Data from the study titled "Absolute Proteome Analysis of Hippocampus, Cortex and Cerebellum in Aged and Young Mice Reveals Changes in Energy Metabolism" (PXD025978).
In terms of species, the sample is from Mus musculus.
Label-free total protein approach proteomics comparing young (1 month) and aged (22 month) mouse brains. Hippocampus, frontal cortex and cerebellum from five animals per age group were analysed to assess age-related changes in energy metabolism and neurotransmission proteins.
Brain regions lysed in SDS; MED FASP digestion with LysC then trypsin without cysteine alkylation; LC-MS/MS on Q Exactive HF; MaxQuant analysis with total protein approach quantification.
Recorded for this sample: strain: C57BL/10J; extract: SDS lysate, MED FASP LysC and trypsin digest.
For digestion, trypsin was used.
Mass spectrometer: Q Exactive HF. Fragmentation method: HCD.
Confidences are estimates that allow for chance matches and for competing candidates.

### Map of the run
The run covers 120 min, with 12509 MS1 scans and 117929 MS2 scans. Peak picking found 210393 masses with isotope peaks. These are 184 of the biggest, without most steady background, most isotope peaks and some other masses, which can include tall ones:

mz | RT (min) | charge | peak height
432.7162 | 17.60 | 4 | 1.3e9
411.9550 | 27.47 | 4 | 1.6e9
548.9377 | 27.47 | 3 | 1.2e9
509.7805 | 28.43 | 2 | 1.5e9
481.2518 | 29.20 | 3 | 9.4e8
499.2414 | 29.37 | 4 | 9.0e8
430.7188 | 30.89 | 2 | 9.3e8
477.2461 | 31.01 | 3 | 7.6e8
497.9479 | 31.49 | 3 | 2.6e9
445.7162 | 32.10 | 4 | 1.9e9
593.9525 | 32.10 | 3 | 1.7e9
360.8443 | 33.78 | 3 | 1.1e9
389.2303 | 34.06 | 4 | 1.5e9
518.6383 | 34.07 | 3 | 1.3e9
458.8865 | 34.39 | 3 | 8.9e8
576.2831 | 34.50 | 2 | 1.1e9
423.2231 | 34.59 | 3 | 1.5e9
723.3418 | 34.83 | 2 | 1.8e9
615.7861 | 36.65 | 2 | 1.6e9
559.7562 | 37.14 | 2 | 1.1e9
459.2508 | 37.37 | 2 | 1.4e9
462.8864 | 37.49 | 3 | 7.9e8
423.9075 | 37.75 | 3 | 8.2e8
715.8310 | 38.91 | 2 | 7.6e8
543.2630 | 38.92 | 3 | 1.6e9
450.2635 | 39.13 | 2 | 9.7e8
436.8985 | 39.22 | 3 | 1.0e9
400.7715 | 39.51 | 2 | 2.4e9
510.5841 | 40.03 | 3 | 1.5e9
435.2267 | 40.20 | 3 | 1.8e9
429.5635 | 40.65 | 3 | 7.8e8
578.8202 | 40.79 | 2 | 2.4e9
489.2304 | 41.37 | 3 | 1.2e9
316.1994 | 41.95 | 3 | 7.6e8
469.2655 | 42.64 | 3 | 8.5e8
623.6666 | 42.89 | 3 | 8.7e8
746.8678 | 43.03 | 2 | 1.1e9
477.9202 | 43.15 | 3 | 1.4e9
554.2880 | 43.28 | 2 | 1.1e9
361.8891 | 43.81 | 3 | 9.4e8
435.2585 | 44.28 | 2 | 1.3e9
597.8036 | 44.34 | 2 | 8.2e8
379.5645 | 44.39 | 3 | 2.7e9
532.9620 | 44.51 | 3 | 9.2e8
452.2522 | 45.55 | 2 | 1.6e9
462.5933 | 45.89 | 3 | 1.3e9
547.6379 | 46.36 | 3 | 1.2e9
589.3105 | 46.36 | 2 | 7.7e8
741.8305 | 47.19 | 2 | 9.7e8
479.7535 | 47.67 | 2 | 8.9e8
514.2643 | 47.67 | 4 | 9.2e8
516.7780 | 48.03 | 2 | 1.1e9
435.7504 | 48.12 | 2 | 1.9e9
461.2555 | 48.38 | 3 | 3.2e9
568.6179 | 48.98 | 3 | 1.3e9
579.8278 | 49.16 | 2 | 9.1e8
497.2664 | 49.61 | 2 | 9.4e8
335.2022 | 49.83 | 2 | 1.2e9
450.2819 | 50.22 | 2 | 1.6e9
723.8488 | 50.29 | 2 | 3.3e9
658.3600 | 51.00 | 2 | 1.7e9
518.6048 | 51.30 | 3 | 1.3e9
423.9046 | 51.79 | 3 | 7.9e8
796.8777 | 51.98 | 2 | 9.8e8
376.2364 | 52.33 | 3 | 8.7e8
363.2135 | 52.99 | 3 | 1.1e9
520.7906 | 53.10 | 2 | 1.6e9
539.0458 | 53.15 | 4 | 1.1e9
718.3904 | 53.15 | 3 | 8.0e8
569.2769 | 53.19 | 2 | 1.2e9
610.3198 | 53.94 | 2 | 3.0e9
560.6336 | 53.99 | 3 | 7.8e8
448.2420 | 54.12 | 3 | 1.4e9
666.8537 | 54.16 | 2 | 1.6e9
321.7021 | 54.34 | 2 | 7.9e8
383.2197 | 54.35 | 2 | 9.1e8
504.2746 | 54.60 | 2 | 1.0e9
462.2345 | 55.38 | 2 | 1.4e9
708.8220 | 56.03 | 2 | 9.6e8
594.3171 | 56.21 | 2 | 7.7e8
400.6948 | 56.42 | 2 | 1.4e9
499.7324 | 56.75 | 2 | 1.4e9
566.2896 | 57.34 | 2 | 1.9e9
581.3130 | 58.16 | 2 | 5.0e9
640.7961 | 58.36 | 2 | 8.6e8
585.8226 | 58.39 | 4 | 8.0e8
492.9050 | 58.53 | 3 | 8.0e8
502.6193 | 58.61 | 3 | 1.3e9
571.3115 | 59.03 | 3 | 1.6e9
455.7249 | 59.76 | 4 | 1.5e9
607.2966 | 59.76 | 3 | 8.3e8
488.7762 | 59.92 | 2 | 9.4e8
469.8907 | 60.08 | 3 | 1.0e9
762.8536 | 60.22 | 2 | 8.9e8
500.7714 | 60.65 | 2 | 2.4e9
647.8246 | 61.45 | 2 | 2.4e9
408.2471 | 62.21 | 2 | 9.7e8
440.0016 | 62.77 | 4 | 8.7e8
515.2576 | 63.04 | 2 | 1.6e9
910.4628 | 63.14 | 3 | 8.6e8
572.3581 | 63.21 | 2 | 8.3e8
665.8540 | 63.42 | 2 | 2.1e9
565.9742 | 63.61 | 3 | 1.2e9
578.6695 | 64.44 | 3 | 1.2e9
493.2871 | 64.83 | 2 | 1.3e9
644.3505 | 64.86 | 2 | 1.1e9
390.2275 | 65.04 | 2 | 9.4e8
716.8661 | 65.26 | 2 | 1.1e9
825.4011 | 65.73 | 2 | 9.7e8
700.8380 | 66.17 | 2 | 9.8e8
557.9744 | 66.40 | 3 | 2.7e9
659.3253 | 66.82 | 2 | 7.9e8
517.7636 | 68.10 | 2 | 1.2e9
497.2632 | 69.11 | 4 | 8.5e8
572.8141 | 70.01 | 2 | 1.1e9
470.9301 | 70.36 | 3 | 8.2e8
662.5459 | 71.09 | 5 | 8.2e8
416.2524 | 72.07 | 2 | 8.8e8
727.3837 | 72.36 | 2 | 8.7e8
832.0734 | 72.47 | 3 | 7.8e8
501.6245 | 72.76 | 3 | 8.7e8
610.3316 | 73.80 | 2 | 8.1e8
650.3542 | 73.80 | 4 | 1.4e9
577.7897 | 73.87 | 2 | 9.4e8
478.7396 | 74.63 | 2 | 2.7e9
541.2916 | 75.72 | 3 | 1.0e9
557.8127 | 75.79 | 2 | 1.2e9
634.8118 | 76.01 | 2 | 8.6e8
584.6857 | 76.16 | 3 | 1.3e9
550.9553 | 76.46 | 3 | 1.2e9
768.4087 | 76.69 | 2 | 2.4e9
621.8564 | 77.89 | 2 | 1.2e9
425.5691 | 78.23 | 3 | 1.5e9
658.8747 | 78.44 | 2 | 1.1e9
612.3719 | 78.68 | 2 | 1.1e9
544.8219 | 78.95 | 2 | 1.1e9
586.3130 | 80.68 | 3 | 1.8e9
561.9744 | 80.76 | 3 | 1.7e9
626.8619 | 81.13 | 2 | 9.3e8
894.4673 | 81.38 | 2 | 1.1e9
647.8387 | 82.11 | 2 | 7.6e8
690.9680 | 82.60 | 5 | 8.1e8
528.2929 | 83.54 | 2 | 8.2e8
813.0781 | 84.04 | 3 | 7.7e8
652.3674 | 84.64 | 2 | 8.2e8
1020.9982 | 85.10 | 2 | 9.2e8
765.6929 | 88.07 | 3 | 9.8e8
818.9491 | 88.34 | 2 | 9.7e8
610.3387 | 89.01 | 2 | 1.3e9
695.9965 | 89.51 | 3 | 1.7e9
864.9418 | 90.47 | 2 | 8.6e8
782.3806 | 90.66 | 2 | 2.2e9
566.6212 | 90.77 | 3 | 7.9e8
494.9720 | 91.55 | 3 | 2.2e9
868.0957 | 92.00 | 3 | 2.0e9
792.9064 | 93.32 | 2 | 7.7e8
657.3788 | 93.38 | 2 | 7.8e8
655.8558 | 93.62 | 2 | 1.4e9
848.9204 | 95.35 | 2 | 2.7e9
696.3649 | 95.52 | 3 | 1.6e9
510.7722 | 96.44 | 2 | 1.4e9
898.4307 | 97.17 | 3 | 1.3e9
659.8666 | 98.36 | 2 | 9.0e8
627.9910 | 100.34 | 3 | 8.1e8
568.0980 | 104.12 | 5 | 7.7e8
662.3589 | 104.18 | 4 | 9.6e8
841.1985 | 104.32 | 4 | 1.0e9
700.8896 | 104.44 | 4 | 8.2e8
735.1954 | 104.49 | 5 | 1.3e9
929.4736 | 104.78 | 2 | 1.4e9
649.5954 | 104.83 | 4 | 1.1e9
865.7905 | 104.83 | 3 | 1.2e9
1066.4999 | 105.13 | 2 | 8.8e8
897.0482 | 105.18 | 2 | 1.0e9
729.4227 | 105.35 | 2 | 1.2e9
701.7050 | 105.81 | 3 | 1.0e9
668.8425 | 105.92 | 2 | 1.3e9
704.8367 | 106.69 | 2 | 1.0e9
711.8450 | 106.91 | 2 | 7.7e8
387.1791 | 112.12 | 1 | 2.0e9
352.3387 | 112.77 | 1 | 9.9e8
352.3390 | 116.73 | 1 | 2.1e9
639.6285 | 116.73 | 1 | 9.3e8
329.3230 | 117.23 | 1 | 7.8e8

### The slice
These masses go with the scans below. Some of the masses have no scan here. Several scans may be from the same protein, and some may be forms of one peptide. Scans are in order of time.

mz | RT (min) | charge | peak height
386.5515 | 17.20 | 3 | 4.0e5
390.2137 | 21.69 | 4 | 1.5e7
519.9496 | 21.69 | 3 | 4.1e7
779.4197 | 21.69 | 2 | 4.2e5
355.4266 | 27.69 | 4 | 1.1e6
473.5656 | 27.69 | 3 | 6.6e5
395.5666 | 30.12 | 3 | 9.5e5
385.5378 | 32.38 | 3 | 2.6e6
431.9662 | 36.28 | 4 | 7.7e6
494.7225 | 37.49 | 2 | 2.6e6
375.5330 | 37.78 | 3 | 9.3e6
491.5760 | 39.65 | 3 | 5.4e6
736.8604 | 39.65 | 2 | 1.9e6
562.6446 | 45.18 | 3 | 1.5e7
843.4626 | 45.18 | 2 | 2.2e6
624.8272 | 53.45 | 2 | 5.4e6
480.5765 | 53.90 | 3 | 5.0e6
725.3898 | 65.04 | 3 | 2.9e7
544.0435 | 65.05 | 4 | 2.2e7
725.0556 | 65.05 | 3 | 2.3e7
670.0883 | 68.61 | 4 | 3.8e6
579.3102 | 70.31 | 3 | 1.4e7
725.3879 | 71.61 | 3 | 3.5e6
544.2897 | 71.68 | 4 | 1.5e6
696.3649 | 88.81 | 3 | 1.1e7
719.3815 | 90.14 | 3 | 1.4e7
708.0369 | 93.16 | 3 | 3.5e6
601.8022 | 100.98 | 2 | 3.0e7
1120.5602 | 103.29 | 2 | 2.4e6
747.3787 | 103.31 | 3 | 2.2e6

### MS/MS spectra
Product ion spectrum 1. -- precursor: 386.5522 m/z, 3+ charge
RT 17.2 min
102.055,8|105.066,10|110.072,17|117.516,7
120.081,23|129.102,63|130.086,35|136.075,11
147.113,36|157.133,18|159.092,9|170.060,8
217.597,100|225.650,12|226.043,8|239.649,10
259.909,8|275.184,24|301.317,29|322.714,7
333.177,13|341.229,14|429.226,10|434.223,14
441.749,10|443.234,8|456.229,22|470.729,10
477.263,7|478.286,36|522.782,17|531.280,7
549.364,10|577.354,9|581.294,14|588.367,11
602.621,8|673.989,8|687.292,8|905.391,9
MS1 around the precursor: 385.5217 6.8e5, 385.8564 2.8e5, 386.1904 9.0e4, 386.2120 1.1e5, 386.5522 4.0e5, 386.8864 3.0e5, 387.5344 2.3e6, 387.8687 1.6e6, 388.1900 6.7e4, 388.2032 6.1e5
Interpretation: LARHVFTGEK, 99%
From: SNF-related serine/threonine-protein kinase (Snrk, Q8VDU5)
Ion assignments: 147.11 (y(1)); 333.18 (y(3)); 434.22 (y(4)); 581.29 (y(5)); 522.78 (y(9) 2+); 341.23 (b(3)); 478.29 (b(4)); 239.65 (b(4) 2+); 577.35 (b(5)); 441.75 (b(8) 2+); 129.10 (y(1)-H2O); 130.09 (y(1)-NH3); 157.13 (a(2)); 549.36 (a(5)); 102.06 (imm. E); 110.07 (imm. H); 120.08 (imm. F)

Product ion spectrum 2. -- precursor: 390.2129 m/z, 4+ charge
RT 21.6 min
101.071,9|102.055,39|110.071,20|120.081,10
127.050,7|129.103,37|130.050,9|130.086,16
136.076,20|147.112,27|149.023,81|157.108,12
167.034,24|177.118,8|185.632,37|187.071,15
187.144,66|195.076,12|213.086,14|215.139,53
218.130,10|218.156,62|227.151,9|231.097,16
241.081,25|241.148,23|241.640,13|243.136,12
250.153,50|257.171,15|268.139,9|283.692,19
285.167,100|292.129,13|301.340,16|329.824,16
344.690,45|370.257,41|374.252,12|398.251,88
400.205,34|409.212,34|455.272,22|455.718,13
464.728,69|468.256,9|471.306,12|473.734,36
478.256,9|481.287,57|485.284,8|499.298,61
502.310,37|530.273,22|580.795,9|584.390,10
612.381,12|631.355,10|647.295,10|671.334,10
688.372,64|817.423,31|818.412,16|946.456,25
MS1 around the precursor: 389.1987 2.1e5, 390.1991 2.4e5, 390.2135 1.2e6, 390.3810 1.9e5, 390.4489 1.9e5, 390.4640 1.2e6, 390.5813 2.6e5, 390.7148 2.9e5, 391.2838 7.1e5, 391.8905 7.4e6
Interpretation: RQITIEEGEQRAK, 99%
From: Ras-related protein Rab-6B (Rab6b, P61294)
Ion assignments: 147.11 (y(1)); 374.25 (y(3)); 502.31 (y(4)); 631.36 (y(5)); 688.37 (y(6)); 344.69 (y(6) 2+); 817.42 (y(7)); 409.21 (y(7) 2+); 946.46 (y(8)); 473.73 (y(8) 2+); 530.27 (y(9) 2+); 580.80 (y(10) 2+); 285.17 (b(2)); 398.25 (b(3)); 499.30 (b(4)); 250.15 (b(4) 2+); 612.38 (b(5)); 129.10 (y(1)-H2O); 130.09 (y(1)-NH3); 485.28 (y(4)-NH3); 400.21 (y(7)-H2O 2+); 464.73 (y(8)-H2O 2+); 268.14 (b(2)-NH3); 481.29 (b(4)-H2O); 241.15 (b(4)-H2O 2+); 241.64 (b(4)-NH3 2+); 257.17 (a(2)); 370.26 (a(3)); 471.31 (a(4)); 584.39 (a(5)); 187.07 (int EG); 187.14 (int IT-CO); 215.14 (int IT); 243.14 (int IE); 101.07 (imm. Q); 102.06 (imm. E)

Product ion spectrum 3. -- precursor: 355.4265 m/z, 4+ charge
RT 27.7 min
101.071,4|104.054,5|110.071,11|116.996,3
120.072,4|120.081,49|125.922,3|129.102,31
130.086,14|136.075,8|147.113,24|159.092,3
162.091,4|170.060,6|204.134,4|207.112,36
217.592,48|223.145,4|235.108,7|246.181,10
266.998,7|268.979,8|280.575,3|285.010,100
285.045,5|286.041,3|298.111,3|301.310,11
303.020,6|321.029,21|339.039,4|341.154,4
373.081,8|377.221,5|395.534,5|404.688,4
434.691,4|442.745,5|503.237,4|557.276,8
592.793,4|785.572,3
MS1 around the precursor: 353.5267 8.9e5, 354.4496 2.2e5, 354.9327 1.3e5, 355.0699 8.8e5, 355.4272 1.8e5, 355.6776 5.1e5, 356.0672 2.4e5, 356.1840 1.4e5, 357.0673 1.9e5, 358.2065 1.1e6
Interpretation: SFANDDRHVMVK, 99%
From: Spermatid perinuclear RNA-binding protein (Strbp, Q91WM1)
Ion assignments: 147.11 (y(1)); 246.18 (y(2)); 377.22 (y(3)); 442.75 (y(7) 2+); 557.28 (y(9) 2+); 592.79 (y(10) 2+); 395.53 (y(10) 3+); 235.11 (b(2)); 129.10 (y(1)-H2O); 130.09 (y(1)-NH3); 207.11 (a(2)); 104.05 (imm. M); 110.07 (imm. H); 120.08 (imm. F)

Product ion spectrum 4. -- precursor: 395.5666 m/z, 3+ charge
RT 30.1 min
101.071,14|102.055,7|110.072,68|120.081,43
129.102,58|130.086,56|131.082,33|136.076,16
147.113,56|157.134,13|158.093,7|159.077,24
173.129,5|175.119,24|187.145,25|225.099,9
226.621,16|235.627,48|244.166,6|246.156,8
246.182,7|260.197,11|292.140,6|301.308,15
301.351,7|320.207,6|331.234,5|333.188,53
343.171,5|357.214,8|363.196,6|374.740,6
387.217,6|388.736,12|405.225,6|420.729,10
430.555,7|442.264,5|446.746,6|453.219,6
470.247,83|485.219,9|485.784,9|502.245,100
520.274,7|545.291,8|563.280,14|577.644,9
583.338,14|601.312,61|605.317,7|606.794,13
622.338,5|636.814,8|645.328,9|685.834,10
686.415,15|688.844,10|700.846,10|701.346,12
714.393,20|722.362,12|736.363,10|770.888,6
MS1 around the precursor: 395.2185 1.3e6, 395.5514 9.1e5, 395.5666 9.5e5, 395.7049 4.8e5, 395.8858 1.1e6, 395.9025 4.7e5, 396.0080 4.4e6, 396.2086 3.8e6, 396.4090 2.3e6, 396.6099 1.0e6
Interpretation: TLGRGHFAVVK, 95%
From: SNF-related serine/threonine-protein kinase (Snrk, Q8VDU5)
Ion assignments: 147.11 (y(1)); 246.18 (y(2)); 173.13 (y(3) 2+); 485.78 (y(9) 2+); 622.34 (b(6)); 420.73 (b(8) 2+); 129.10 (y(1)-H2O); 130.09 (y(1)-NH3); 605.32 (b(6)-NH3); 187.15 (a(2)); 244.17 (a(3)); 110.07 (imm. H); 120.08 (imm. F)

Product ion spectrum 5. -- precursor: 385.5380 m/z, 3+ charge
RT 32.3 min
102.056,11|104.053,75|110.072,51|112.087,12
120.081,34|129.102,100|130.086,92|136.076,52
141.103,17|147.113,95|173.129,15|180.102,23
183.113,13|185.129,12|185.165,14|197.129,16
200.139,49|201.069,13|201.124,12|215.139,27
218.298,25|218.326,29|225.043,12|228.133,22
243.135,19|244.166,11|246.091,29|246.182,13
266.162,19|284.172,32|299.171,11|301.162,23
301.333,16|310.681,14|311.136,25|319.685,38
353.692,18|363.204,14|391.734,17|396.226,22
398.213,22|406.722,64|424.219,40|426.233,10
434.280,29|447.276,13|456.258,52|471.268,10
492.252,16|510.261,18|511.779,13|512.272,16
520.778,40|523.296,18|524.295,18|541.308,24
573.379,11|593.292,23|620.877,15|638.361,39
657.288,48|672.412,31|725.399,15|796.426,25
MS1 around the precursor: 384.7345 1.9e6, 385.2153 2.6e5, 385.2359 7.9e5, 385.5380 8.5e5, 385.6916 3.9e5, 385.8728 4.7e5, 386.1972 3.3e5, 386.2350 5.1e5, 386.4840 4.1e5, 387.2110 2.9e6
Interpretation: MNIASPGTVHK, 99%
From: SNF-related serine/threonine-protein kinase (Snrk, Q8VDU5)
Ion assignments: 147.11 (y(1)); 284.17 (y(2)); 541.31 (y(5)); 638.36 (y(6)); 319.69 (y(6) 2+); 725.40 (y(7)); 363.20 (y(7) 2+); 796.43 (y(8)); 246.09 (b(2)); 129.10 (y(1)-H2O); 130.09 (y(1)-NH3); 266.16 (y(2)-H2O); 523.30 (y(5)-H2O); 310.68 (y(6)-H2O 2+); 299.17 (int NIA); 104.05 (imm. M); 110.07 (imm. H)

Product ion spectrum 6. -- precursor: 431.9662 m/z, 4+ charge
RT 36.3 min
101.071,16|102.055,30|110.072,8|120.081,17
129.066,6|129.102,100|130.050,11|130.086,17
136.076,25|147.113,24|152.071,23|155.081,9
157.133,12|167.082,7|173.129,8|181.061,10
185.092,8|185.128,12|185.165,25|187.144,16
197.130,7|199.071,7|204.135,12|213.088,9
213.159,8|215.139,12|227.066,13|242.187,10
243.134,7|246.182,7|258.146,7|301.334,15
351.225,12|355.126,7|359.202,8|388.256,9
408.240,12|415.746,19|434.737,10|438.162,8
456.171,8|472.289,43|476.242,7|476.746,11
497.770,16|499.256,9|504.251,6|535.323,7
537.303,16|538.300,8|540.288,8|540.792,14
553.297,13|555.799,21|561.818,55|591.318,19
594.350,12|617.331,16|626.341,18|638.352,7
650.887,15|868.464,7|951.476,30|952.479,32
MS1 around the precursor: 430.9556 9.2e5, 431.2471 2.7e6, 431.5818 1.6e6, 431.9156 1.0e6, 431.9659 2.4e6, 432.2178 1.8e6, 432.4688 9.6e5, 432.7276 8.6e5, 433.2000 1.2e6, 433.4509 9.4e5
Interpretation: none found

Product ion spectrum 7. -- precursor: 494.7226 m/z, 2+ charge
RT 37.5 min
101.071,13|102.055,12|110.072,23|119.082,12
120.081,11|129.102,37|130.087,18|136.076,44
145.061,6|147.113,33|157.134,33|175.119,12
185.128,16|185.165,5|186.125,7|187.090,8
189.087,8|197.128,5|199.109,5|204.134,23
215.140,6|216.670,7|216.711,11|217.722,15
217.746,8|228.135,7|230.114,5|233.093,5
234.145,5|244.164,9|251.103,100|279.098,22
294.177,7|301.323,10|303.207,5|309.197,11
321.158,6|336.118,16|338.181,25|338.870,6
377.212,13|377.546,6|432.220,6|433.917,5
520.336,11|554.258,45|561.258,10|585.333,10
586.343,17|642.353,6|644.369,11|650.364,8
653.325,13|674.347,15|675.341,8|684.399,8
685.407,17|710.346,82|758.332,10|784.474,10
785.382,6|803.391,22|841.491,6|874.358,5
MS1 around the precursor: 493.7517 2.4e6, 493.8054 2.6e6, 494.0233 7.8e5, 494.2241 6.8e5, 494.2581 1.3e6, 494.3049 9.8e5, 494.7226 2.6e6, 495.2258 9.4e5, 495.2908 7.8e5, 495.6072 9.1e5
Interpretation: DYGVSEYR, 99%
From: Solute carrier family 15 member 2 (Slc15a2, Q9ES07)
Ion assignments: 175.12 (y(1)); 338.18 (y(2)); 554.26 (y(4)); 653.33 (y(5)); 710.35 (y(6)); 279.10 (b(2)); 336.12 (b(3)); 321.16 (y(2)-NH3); 251.10 (a(2)); 102.06 (imm. E); 136.08 (imm. Y)

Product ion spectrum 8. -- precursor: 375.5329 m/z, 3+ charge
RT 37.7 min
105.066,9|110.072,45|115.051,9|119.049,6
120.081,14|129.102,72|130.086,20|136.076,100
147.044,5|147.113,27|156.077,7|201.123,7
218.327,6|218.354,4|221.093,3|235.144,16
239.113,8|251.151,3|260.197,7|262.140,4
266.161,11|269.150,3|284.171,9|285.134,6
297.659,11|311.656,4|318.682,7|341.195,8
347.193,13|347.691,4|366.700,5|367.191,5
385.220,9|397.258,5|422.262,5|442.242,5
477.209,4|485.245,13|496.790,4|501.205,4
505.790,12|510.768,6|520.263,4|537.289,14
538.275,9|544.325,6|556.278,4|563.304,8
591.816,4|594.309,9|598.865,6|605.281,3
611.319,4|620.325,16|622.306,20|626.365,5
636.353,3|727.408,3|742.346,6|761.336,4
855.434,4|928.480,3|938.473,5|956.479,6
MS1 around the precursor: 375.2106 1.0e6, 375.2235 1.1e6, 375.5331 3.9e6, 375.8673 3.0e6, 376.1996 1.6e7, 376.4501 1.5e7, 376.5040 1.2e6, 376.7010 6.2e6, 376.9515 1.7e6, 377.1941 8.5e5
Interpretation: SQDLHFHLK, 99%
From: Solute carrier family 15 member 2 (Slc15a2, Q9ES07)
Ion assignments: 147.11 (y(1)); 260.20 (y(2)); 397.26 (y(3)); 544.33 (y(4)); 341.20 (y(5) 2+); 129.10 (y(1)-H2O); 130.09 (y(1)-NH3); 510.77 (y(8)-NH3 2+); 110.07 (imm. H); 120.08 (imm. F)

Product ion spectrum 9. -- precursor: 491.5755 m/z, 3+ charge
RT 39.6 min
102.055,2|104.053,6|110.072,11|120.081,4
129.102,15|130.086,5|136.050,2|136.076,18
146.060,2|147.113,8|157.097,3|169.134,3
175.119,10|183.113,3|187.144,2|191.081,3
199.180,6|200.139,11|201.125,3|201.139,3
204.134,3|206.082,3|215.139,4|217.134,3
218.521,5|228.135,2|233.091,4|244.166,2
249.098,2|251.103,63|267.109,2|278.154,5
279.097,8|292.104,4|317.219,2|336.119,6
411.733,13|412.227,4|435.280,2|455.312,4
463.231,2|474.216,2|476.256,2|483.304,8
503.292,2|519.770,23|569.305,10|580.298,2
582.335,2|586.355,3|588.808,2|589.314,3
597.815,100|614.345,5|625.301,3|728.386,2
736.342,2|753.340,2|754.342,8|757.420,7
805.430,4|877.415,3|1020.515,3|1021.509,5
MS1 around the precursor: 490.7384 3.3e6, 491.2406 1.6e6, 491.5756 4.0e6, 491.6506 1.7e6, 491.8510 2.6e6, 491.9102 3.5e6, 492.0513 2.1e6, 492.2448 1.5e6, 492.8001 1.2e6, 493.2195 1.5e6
Against scan 7, the neutral mass is about 484.27 Da heavier. Recurring here: that scan's b(2), b(3) and y(1).
Interpretation: DYGVSEYRTVQR, 99%
From: Solute carrier family 15 member 2 (Slc15a2, Q9ES07)
Ion assignments: 175.12 (y(1)); 503.29 (y(4)); 411.73 (y(6) 2+); 476.26 (y(7) 2+); 519.77 (y(8) 2+); 569.31 (y(9) 2+); 597.82 (y(10) 2+); 279.10 (b(2)); 336.12 (b(3)); 805.43 (y(6)-NH3); 1020.52 (y(8)-H2O); 1021.51 (y(8)-NH3); 588.81 (y(10)-H2O 2+); 251.10 (a(2)); 129.10 (int GV-CO); 157.10 (int GV); 183.11 (int TV-H2O); 200.14 (int VQ-CO); 201.13 (int TV); 228.14 (int VQ); 102.06 (imm. E); 136.08 (imm. Y); 589.31 (y(10)-H2O 2+ isotope)

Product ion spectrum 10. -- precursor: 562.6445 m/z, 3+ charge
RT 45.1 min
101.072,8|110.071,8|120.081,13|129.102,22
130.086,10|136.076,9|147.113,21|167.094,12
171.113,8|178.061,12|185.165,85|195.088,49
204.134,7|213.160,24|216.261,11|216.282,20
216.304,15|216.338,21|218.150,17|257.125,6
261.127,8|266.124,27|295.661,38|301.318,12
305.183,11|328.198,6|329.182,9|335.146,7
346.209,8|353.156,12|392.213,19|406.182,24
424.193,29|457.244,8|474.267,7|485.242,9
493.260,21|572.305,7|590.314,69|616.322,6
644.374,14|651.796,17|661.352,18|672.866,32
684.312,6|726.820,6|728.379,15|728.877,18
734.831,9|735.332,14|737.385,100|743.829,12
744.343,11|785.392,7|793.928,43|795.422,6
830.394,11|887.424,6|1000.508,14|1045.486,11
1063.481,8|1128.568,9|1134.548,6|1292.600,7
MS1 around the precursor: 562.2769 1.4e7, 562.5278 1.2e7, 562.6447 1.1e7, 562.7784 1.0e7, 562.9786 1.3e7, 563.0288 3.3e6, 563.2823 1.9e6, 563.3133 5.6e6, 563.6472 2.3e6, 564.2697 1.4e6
Interpretation: VLELRTQSDGIQQAK, 99%
From: Protein cereblon (Crbn, Q8C7D2)
Ion assignments: 147.11 (y(1)); 218.15 (y(2)); 346.21 (y(3)); 474.27 (y(4)); 644.37 (y(6)); 616.32 (y(11) 2+); 672.87 (y(12) 2+); 737.39 (y(13) 2+); 793.93 (y(14) 2+); 213.16 (b(2)); 129.10 (y(1)-H2O); 130.09 (y(1)-NH3); 328.20 (y(3)-H2O); 329.18 (y(3)-NH3); 457.24 (y(4)-NH3); 728.38 (y(13)-H2O 2+); 728.88 (y(13)-NH3 2+); 185.17 (a(2)); 101.07 (imm. Q)
Likely also present: GHASAPYFGREEPSVAPTSTGK (4+), giving 195.09 (b(2)); 204.13 (y(2)); 266.12 (b(3)); 305.18 (y(3)); 353.16 (b(4)); 392.21 (y(4)); 424.19 (b(5)); 493.26 (y(5)); 590.31 (y(6)); 661.35 (y(7)); 684.31 (b(7))

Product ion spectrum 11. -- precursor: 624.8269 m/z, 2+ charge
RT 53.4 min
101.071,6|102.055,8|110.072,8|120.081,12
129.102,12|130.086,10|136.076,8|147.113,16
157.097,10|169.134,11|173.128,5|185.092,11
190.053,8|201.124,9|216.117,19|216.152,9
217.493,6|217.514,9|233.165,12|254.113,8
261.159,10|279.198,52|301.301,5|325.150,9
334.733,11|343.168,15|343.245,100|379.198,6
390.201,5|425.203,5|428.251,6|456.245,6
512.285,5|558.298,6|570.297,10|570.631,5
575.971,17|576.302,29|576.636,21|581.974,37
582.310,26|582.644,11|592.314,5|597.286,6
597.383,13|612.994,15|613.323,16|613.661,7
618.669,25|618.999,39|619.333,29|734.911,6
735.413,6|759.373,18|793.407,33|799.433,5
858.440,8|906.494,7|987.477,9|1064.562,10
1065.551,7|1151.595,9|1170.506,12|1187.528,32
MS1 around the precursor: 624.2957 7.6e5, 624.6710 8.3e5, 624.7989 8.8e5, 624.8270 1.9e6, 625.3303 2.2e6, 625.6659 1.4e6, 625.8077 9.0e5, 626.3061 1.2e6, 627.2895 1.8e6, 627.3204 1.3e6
Interpretation: not identified

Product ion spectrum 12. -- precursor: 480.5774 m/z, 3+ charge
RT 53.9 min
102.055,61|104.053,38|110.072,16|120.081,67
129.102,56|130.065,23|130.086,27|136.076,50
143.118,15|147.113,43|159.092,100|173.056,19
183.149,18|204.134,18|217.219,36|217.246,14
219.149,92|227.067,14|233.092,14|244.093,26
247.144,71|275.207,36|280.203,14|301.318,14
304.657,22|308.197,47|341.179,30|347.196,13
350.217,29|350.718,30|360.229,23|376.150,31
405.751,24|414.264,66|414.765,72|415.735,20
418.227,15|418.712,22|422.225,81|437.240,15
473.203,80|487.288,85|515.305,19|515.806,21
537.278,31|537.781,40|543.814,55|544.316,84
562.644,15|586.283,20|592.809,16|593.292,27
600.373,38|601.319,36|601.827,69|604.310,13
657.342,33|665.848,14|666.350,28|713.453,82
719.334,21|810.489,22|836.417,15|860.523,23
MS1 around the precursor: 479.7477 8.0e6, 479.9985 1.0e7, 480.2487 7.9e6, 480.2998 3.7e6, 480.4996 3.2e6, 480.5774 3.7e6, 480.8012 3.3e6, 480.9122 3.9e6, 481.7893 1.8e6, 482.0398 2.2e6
Interpretation: RQHWLDWAAEK, 99%
From: Solute carrier family 15 member 2 (Slc15a2, Q9ES07)
Ion assignments: 147.11 (y(1)); 347.20 (y(3)); 418.23 (y(4)); 604.31 (y(5)); 719.33 (y(6)); 422.23 (b(3)); 304.66 (b(4) 2+); 836.42 (b(6)); 418.71 (b(6) 2+); 129.10 (y(1)-H2O); 130.09 (y(1)-NH3); 102.06 (imm. E); 110.07 (imm. H); 159.09 (imm. W)
Likely also present: VFLLPDKK (2+), giving 247.14 (b(2)); 275.21 (y(2)); 360.23 (b(3)); 487.29 (y(4)); 600.37 (y(5)); 713.45 (y(6)); 860.52 (y(7))

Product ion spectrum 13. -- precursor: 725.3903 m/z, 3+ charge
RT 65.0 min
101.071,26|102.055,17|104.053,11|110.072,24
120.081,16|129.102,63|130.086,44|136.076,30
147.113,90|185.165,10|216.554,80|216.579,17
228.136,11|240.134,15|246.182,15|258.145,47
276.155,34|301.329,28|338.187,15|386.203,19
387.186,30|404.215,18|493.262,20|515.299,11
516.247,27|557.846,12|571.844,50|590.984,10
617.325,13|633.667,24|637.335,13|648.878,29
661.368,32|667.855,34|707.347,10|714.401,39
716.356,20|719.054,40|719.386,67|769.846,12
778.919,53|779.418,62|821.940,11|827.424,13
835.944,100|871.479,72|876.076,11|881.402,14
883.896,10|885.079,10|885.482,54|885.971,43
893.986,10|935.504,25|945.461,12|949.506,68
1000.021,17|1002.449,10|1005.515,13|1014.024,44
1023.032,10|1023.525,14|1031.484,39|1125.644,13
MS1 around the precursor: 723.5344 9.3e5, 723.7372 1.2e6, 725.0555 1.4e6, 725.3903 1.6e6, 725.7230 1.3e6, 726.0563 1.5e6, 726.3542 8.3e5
Interpretation: QLFRRVASALPGMENVQEK selected as M+1, 99%
From: Ras-related protein Rab-6B (Rab6b, P61294)
Ion assignments: 147.11 (y(1)); 276.16 (y(2)); 404.22 (y(3)); 617.33 (y(5)); 1031.48 (y(9)); 516.25 (y(9) 2+); 515.30 (b(9) 2+); 571.84 (b(10) 2+); 648.88 (b(12) 2+); 714.40 (b(13) 2+); 778.92 (b(14) 2+); 835.94 (b(15) 2+); 885.48 (b(16) 2+); 949.51 (b(17) 2+); 1014.02 (b(18) 2+); 129.10 (y(1)-H2O); 130.09 (y(1)-NH3); 258.15 (y(2)-H2O); 386.20 (y(3)-H2O); 387.19 (y(3)-NH3); 1125.64 (b(10)-NH3); 827.42 (b(15)-NH3 2+); 1005.52 (b(18)-NH3 2+); 101.07 (a(1)); 719.05 (precursor-H2O 3+); 719.39 (precursor-NH3 3+); 228.14 (int VQ); 102.06 (imm. E); 104.05 (imm. M); 120.08 (imm. F); 779.42 (b(14) 2+ isotope)

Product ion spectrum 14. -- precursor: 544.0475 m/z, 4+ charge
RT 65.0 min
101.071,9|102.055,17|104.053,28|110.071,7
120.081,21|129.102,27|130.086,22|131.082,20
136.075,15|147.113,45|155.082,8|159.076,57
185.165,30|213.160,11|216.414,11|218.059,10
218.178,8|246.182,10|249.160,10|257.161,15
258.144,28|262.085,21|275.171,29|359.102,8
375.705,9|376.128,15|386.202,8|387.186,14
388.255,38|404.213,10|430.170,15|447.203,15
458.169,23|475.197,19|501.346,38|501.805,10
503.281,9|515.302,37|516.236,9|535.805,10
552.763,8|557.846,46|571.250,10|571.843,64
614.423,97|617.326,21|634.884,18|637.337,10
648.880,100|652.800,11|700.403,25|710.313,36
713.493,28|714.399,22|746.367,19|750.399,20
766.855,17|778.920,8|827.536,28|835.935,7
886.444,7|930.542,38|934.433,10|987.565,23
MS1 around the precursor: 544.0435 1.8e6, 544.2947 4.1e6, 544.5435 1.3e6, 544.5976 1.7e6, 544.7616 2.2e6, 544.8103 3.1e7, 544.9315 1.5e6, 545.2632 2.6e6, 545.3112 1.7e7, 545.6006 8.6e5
Interpretation: QLFRRVASALPGMENVQEK, 90%
From: Ras-related protein Rab-6B (Rab6b, P61294)
Ion assignments: 147.11 (y(1)); 404.21 (y(3)); 503.28 (y(4)); 617.33 (y(5)); 746.37 (y(6)); 934.43 (y(8)); 515.30 (b(9) 2+); 571.84 (b(10) 2+); 648.88 (b(12) 2+); 714.40 (b(13) 2+); 778.92 (b(14) 2+); 835.94 (b(15) 2+); 129.10 (y(1)-H2O); 130.09 (y(1)-NH3); 258.14 (y(2)-H2O); 386.20 (y(3)-H2O); 387.19 (y(3)-NH3); 101.07 (a(1)); 102.06 (imm. E); 104.05 (imm. M); 120.08 (imm. F)

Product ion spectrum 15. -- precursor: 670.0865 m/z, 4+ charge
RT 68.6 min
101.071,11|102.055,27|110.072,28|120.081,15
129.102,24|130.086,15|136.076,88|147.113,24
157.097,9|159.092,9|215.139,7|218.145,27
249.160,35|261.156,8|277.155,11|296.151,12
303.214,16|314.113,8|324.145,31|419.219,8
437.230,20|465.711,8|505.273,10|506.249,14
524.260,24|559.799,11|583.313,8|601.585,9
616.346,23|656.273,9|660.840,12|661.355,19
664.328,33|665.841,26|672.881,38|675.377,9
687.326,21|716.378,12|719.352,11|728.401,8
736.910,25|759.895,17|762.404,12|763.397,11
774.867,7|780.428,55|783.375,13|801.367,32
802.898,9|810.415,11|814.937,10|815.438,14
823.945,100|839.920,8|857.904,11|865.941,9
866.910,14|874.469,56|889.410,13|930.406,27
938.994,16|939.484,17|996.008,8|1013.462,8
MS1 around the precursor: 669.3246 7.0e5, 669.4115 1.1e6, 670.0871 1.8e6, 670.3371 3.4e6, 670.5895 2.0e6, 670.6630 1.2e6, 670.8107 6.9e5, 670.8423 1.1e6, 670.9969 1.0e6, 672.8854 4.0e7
Interpretation: HWISYNETSSQLLRAESGLSDRK, 99%
From: Protein THEM6 (Them6, Q80ZW2)
Ion assignments: 147.11 (y(1)); 303.21 (y(2)); 505.27 (y(4)); 675.38 (y(6)); 762.40 (y(7)); 559.80 (y(10) 2+); 616.35 (y(11) 2+); 672.88 (y(12) 2+); 736.91 (y(13) 2+); 780.43 (y(14) 2+); 823.95 (y(15) 2+); 874.47 (y(16) 2+); 583.31 (y(16) 3+); 938.99 (y(17) 2+); 996.01 (y(18) 2+); 324.15 (b(2)); 437.23 (b(3)); 524.26 (b(4)); 687.33 (b(5)); 801.37 (b(6)); 930.41 (b(7)); 465.71 (b(7) 2+); 129.10 (y(1)-H2O); 130.09 (y(1)-NH3); 728.40 (y(13)-NH3 2+); 814.94 (y(15)-H2O 2+); 815.44 (y(15)-NH3 2+); 419.22 (b(3)-H2O); 506.25 (b(4)-H2O); 296.15 (a(2)); 101.07 (imm. Q); 102.06 (imm. E); 110.07 (imm. H); 136.08 (imm. Y); 159.09 (imm. W)

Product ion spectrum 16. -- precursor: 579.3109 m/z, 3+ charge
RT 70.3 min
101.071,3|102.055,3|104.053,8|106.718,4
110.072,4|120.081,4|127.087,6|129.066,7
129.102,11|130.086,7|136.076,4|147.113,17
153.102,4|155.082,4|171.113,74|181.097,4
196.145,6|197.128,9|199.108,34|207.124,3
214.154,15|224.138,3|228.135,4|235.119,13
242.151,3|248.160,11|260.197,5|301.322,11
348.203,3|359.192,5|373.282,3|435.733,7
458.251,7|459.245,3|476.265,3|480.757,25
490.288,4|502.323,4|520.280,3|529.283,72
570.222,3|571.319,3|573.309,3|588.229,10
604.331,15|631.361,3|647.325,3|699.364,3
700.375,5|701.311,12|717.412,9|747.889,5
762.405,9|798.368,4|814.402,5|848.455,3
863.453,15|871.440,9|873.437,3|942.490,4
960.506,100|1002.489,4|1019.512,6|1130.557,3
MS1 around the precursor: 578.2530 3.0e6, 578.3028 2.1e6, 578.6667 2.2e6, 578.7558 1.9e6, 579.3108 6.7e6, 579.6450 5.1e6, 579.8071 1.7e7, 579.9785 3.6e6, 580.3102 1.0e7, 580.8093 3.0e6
Interpretation: QIPHIQGNMINLETK, 99%
From: Solute carrier family 15 member 2 (Slc15a2, Q9ES07)
Ion assignments: 147.11 (y(1)); 248.16 (y(2)); 490.29 (y(4)); 604.33 (y(5)); 848.46 (y(7)); 699.36 (y(12) 2+); 747.89 (y(13) 2+); 242.15 (b(2)); 476.27 (b(4)); 717.41 (b(6)); 1019.51 (b(9)); 129.10 (y(1)-H2O); 130.09 (y(1)-NH3); 359.19 (y(3)-H2O); 1130.56 (y(10)-NH3); 224.14 (b(2)-H2O); 458.25 (b(4)-H2O); 700.38 (b(6)-NH3); 871.44 (b(8)-NH3); 435.73 (b(8)-H2O 2+); 1002.49 (b(9)-NH3); 101.07 (a(1)); 214.15 (a(2)); 573.31 (precursor-H2O 3+); 348.20 (int IPH); 647.33 (int PHIQGN); 102.06 (imm. E); 104.05 (imm. M); 110.07 (imm. H)
Likely also present: TPPTMEEILK (2+), giving 199.11 (b(2)); 260.20 (y(2)); 373.28 (y(3)); 502.32 (y(4)); 762.41 (y(6)); 863.45 (y(7)); 960.51 (y(8))

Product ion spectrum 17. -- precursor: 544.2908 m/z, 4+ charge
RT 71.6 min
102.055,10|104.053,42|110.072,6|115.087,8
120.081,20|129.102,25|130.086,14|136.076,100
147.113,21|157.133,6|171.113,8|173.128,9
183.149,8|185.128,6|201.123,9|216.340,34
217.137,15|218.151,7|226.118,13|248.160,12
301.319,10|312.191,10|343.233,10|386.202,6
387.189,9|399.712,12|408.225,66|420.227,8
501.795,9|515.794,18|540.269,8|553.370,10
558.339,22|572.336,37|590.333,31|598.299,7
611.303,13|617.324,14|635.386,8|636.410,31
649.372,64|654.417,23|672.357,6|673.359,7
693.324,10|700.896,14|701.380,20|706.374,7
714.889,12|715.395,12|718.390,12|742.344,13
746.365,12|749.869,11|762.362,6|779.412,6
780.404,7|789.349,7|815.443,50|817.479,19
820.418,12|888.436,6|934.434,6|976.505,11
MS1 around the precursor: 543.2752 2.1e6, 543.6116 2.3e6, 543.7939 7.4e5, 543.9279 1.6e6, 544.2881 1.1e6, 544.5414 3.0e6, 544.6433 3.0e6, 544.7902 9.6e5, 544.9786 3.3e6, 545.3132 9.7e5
Interpretation: Q(deam)LFRRVASALPGMENVQEK, 35%
From: Ras-related protein Rab-6B (Rab6b, P61294), if the peptide is right
Ion assignments: 147.11 (y(1)); 617.32 (y(5)); 746.37 (y(6)); 934.43 (y(8)); 515.79 (b(9) 2+); 572.34 (b(10) 2+); 649.37 (b(12) 2+); 714.89 (b(13) 2+); 779.41 (b(14) 2+); 129.10 (y(1)-H2O); 130.09 (y(1)-NH3); 386.20 (y(3)-H2O); 387.19 (y(3)-NH3); 706.37 (b(13)-NH3 2+); 102.06 (a(1)); 104.05 (imm. M); 120.08 (imm. F); 715.40 (b(13) 2+ isotope)

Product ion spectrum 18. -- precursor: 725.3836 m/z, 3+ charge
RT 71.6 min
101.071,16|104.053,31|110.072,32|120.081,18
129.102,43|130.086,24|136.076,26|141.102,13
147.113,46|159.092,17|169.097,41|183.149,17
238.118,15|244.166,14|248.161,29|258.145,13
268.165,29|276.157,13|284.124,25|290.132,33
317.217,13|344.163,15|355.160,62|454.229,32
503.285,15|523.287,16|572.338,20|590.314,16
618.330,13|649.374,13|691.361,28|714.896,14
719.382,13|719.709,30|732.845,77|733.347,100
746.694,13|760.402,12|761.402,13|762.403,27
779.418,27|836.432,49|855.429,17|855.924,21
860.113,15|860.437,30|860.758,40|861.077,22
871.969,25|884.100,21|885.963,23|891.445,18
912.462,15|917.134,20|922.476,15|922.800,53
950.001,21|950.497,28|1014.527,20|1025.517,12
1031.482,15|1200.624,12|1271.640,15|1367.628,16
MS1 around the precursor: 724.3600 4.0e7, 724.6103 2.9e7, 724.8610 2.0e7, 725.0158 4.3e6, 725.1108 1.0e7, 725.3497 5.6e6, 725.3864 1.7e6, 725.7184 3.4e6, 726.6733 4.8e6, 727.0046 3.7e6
Against scan 14, the neutral mass is about 0.97 Da heavier. Shared peaks include scan 14's y(1) and y(4). Moved by the same mass, divided by the ion's charge: scan 14's b(10) 2+ to 572.34, b(12) 2+ to 649.37, b(13) 2+ to 714.90, b(14) 2+ to 779.42, b(15) 2+ to 836.43.
Interpretation: Q(deam)LFRRVASALPGMENVQEK, 55%
From: Ras-related protein Rab-6B (Rab6b, P61294), if the peptide is right
Ion assignments: 147.11 (y(1)); 276.16 (y(2)); 503.29 (y(4)); 1031.48 (y(9)); 572.34 (b(10) 2+); 649.37 (b(12) 2+); 714.90 (b(13) 2+); 779.42 (b(14) 2+); 836.43 (b(15) 2+); 885.96 (b(16) 2+); 950.00 (b(17) 2+); 1014.53 (b(18) 2+); 129.10 (y(1)-H2O); 130.09 (y(1)-NH3); 258.15 (y(2)-H2O); 719.38 (precursor-H2O 3+); 719.71 (precursor-NH3 3+); 268.17 (int LPG); 101.07 (imm. Q); 104.05 (imm. M); 120.08 (imm. F); 950.50 (b(17) 2+ isotope)

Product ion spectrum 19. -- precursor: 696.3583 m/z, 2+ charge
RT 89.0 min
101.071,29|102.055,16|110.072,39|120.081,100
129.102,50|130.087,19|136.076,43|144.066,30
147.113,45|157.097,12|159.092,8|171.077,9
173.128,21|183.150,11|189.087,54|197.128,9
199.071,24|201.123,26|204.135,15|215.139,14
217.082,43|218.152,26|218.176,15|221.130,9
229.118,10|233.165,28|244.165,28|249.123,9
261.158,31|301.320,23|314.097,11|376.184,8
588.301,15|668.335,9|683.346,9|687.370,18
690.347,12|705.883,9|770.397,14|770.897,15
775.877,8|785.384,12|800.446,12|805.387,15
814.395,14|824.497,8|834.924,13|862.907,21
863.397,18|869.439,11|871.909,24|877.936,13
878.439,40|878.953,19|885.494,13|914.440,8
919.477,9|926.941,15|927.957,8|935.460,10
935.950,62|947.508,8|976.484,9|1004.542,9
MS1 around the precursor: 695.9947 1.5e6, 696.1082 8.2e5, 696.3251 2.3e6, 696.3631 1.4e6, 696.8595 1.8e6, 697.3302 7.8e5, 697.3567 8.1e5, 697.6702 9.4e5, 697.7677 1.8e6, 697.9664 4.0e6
Interpretation: DTLDFLVSEQPK, 99%
From: Aldehyde oxidase 4 (Aox4, Q3TYQ9)
Ion assignments: 147.11 (y(1)); 244.17 (y(2)); 588.30 (y(5)); 687.37 (y(6)); 800.45 (y(7)); 947.51 (y(8)); 217.08 (b(2)); 129.10 (y(1)-H2O); 130.09 (y(1)-NH3); 199.07 (b(2)-H2O); 189.09 (a(2)); 376.18 (int LDF); 101.07 (imm. Q); 102.06 (imm. E); 120.08 (imm. F)

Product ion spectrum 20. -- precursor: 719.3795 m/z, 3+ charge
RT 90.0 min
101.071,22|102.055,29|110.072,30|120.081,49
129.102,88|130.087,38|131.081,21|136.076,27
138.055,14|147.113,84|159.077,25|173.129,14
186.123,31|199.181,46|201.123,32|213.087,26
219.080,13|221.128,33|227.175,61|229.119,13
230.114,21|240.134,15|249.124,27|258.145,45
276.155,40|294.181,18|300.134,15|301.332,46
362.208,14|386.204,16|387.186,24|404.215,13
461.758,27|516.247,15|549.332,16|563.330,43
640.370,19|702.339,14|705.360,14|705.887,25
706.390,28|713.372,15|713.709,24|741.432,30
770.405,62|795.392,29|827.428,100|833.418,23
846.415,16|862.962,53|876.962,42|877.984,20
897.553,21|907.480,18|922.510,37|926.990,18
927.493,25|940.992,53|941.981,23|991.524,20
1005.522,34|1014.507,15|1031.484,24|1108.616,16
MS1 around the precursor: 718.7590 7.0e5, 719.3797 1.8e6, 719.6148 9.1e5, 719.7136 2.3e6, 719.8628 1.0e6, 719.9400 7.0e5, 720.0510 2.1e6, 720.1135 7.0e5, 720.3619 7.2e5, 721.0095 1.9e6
Relative to scan 14, this peptide measures about 17.04 Da lighter. Recurring here: scan 14's y(1) and y(3). Moved by the same mass, divided by the ion's charge: scan 14's b(10) 2+ to 563.33, b(12) 2+ to 640.37, b(13) 2+ to 705.89, b(14) 2+ to 770.41, b(15) 2+ to 827.43.
Interpretation: (pyro)-QLFRRVASALPGMENVQEK, 90%
From: Ras-related protein Rab-6B (Rab6b, P61294)
Ion assignments: 147.11 (y(1)); 276.16 (y(2)); 404.22 (y(3)); 1031.48 (y(9)); 516.25 (y(9) 2+); 563.33 (b(10) 2+); 640.37 (b(12) 2+); 705.89 (b(13) 2+); 770.41 (b(14) 2+); 827.43 (b(15) 2+); 876.96 (b(16) 2+); 940.99 (b(17) 2+); 1005.52 (b(18) 2+); 129.10 (y(1)-H2O); 130.09 (y(1)-NH3); 258.15 (y(2)-H2O); 386.20 (y(3)-H2O); 387.19 (y(3)-NH3); 1108.62 (b(10)-NH3); 713.37 (precursor-H2O 3+); 713.71 (precursor-NH3 3+); 131.08 (int AS-CO); 159.08 (int AS); 230.11 (int ASA); 101.07 (imm. Q); 102.06 (imm. E); 120.08 (imm. F); 706.39 (b(13) 2+ isotope)

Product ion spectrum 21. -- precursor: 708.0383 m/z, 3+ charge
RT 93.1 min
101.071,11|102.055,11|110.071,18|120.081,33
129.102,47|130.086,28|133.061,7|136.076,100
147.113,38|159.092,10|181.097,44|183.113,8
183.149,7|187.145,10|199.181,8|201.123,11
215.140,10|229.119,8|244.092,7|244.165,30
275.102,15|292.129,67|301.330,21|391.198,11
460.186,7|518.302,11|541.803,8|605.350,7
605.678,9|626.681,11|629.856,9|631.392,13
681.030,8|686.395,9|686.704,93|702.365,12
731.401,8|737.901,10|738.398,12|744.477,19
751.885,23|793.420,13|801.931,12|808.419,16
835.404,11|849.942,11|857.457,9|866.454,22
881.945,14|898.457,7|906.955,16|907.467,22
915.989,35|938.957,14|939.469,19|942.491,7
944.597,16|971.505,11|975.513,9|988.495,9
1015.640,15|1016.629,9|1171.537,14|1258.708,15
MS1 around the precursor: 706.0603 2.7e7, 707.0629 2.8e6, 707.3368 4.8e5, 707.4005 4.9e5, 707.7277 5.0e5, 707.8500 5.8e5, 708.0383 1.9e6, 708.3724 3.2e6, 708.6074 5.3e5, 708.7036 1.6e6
Interpretation: YQVEQCINEASIIIRNTK, 99%
From: Spermatid perinuclear RNA-binding protein (Strbp, Q91WM1)
Ion assignments: 147.11 (y(1)); 518.30 (y(4)); 631.39 (y(5)); 744.48 (y(6)); 944.60 (y(8)); 1015.64 (y(9)); 1258.71 (y(11)); 629.86 (y(11) 2+); 686.40 (y(12) 2+); 737.90 (y(13) 2+); 801.93 (y(14) 2+); 866.45 (y(15) 2+); 915.99 (y(16) 2+); 292.13 (b(2)); 391.20 (b(3)); 988.50 (b(17) 2+); 129.10 (y(1)-H2O); 130.09 (y(1)-NH3); 793.42 (y(14)-NH3 2+); 857.46 (y(15)-H2O 2+); 907.47 (y(16)-NH3 2+); 971.51 (y(17)-NH3 2+); 275.10 (b(2)-NH3); 702.37 (precursor-NH3 3+); 183.11 (int SI-H2O); 201.12 (int SI); 229.12 (int VE); 244.09 (int NE); 460.19 (int VEQC); 101.07 (imm. Q); 102.06 (imm. E); 136.08 (imm. Y); 738.40 (y(13) 2+ isotope)

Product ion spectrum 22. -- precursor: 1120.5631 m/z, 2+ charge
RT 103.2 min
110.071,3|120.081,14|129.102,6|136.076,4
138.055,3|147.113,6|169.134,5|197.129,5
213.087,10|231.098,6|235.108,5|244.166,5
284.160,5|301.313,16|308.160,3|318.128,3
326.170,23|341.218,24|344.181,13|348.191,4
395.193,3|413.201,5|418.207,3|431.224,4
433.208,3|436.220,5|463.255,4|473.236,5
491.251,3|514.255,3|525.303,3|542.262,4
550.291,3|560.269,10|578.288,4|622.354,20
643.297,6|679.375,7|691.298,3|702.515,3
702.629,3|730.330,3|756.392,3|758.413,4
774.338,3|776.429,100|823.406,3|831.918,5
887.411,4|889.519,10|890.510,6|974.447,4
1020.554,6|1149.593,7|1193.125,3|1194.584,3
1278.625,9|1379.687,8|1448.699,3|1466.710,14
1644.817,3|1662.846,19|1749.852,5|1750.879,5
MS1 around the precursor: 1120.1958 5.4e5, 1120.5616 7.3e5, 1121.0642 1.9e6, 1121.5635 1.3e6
Interpretation: ETLFSPVSTEEMLPGPPSPPK, 99%
From: Solute carrier family 15 member 2 (Slc15a2, Q9ES07)
Ion assignments: 147.11 (y(1)); 244.17 (y(2)); 341.22 (y(3)); 525.30 (y(5)); 622.35 (y(6)); 679.38 (y(7)); 776.43 (y(8)); 889.52 (y(9)); 1020.55 (y(10)); 1149.59 (y(11)); 1278.63 (y(12)); 1379.69 (y(13)); 1466.71 (y(14)); 1662.85 (y(16)); 831.92 (y(16) 2+); 1749.85 (y(17)); 231.10 (b(2)); 344.18 (b(3)); 491.25 (b(4)); 578.29 (b(5)); 129.10 (y(1)-H2O); 758.41 (y(8)-H2O); 1448.70 (y(14)-H2O); 1644.82 (y(16)-H2O); 823.41 (y(16)-NH3 2+); 213.09 (b(2)-H2O); 326.17 (b(3)-H2O); 473.24 (b(4)-H2O); 560.27 (b(5)-H2O); 756.39 (b(7)-H2O); 463.26 (a(4)); 169.13 (int PV-CO); 197.13 (int PV); 235.11 (int FS); 284.16 (int SPV); 318.13 (int STE); 348.19 (int LFS); 436.22 (int PGPPS); 643.30 (int PVSTEE); 120.08 (imm. F)

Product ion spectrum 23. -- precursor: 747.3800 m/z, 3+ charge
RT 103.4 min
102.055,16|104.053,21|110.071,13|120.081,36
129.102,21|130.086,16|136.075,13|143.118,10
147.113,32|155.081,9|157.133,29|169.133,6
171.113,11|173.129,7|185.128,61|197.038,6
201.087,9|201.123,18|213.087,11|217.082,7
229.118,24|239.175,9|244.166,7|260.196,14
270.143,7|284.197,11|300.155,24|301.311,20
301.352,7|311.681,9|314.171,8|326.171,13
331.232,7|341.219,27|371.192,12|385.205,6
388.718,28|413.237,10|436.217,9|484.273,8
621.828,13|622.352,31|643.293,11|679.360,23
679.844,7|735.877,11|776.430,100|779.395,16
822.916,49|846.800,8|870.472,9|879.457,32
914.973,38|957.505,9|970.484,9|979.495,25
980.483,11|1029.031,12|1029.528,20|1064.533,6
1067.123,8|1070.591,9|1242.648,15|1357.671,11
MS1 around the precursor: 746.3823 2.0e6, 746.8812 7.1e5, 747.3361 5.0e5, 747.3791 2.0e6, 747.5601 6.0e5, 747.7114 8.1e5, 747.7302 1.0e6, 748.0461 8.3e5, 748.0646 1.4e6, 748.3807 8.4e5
Same neutral mass as scan 22, in a different charge state and at about the same time. Shared peaks include scan 22's y(1), y(2), y(3), y(6) and y(8).
Interpretation: ETLFSPVSTEEMLPGPPSPPK, 90%
From: Solute carrier family 15 member 2 (Slc15a2, Q9ES07)
Ion assignments: 147.11 (y(1)); 244.17 (y(2)); 341.22 (y(3)); 171.11 (y(3) 2+); 622.35 (y(6)); 311.68 (y(6) 2+); 776.43 (y(8)); 388.72 (y(8) 2+); 129.10 (y(1)-H2O); 130.09 (y(1)-NH3); 822.92 (y(16)-H2O 2+); 213.09 (b(2)-H2O); 326.17 (b(3)-H2O); 102.06 (a(1)); 371.19 (int SPVS); 385.21 (int PVST); 436.22 (int PGPPS); 643.29 (int PVSTEE); 104.05 (imm. M); 120.08 (imm. F)
Likely also present: LAVEALSSLDGDLSGRYYALK (3+), giving 185.13 (b(2)); 260.20 (y(2)); 284.20 (b(3)); 331.23 (y(3)); 413.24 (b(4)); 484.27 (b(5)); 1242.65 (y(11)); 1357.67 (y(12))

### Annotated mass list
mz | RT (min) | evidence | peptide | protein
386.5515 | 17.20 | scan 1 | LARHVFTGEK | Snrk
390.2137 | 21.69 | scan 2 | RQITIEEGEQRAK | Rab6b
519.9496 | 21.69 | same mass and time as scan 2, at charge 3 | RQITIEEGEQRAK | Rab6b
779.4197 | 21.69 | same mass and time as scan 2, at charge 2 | RQITIEEGEQRAK | Rab6b
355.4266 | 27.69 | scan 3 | SFANDDRHVMVK | Strbp
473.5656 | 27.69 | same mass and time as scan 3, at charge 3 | SFANDDRHVMVK | Strbp
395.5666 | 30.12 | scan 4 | TLGRGHFAVVK | Snrk
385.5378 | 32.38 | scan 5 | MNIASPGTVHK | Snrk
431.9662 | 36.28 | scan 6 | no label | -
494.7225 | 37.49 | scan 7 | DYGVSEYR | Slc15a2
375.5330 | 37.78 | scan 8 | SQDLHFHLK | Slc15a2
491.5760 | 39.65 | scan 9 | DYGVSEYRTVQR | Slc15a2
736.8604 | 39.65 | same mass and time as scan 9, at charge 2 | DYGVSEYRTVQR | Slc15a2
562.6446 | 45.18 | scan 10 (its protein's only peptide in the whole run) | VLELRTQSDGIQQAK | Crbn (rests on one peptide)
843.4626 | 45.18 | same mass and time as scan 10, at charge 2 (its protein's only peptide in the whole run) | VLELRTQSDGIQQAK | Crbn (rests on one peptide)
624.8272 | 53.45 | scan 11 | no label | -
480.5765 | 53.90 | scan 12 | RQHWLDWAAEK | Slc15a2
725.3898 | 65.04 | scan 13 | QLFRRVASALPGMENVQEK selected as M+1 | Rab6b
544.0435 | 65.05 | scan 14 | QLFRRVASALPGMENVQEK | Rab6b
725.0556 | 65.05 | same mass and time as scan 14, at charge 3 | QLFRRVASALPGMENVQEK | Rab6b
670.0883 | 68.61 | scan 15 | HWISYNETSSQLLRAESGLSDRK | Them6
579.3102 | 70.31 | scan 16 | QIPHIQGNMINLETK | Slc15a2
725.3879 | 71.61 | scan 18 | Q(deam)LFRRVASALPGMENVQEK (uncertain) | Rab6b, if the peptide is right
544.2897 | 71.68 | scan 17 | Q(deam)LFRRVASALPGMENVQEK (only a guess) | Rab6b, if the peptide is right
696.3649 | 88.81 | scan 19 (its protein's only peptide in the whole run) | DTLDFLVSEQPK | Aox4 (rests on one peptide)
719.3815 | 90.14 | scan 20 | (pyro)-QLFRRVASALPGMENVQEK | Rab6b
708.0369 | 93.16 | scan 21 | YQVEQCINEASIIIRNTK | Strbp
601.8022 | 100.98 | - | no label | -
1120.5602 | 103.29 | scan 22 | ETLFSPVSTEEMLPGPPSPPK | Slc15a2
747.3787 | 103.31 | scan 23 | ETLFSPVSTEEMLPGPPSPPK | Slc15a2

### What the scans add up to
- Scans 1, 4 and 5: 3 peptides of SNF-related serine/threonine-protein kinase (Snrk, Q8VDU5). These scans cover residues 21-41 and 514-524 of its 748 residues.
- Scans 2, 13, 14 and 20: 2 peptides of Ras-related protein Rab-6B (Rab6b, P61294). These scans cover residues 134-146 and 165-183 of its 208 residues. Scans 17 and 18 may belong here too.
- Scans 3 and 21: 2 peptides of Spermatid perinuclear RNA-binding protein (Strbp, Q91WM1). These scans cover residues 6-17 and 137-154 of its 672 residues.
- Scans 7, 8, 9, 12, 16, 22 and 23: 6 peptides of Solute carrier family 15 member 2 (Slc15a2, Q9ES07). These scans cover residues 11-31, 277-287, 461-469, 542-553 and 711-725 of its 729 residues.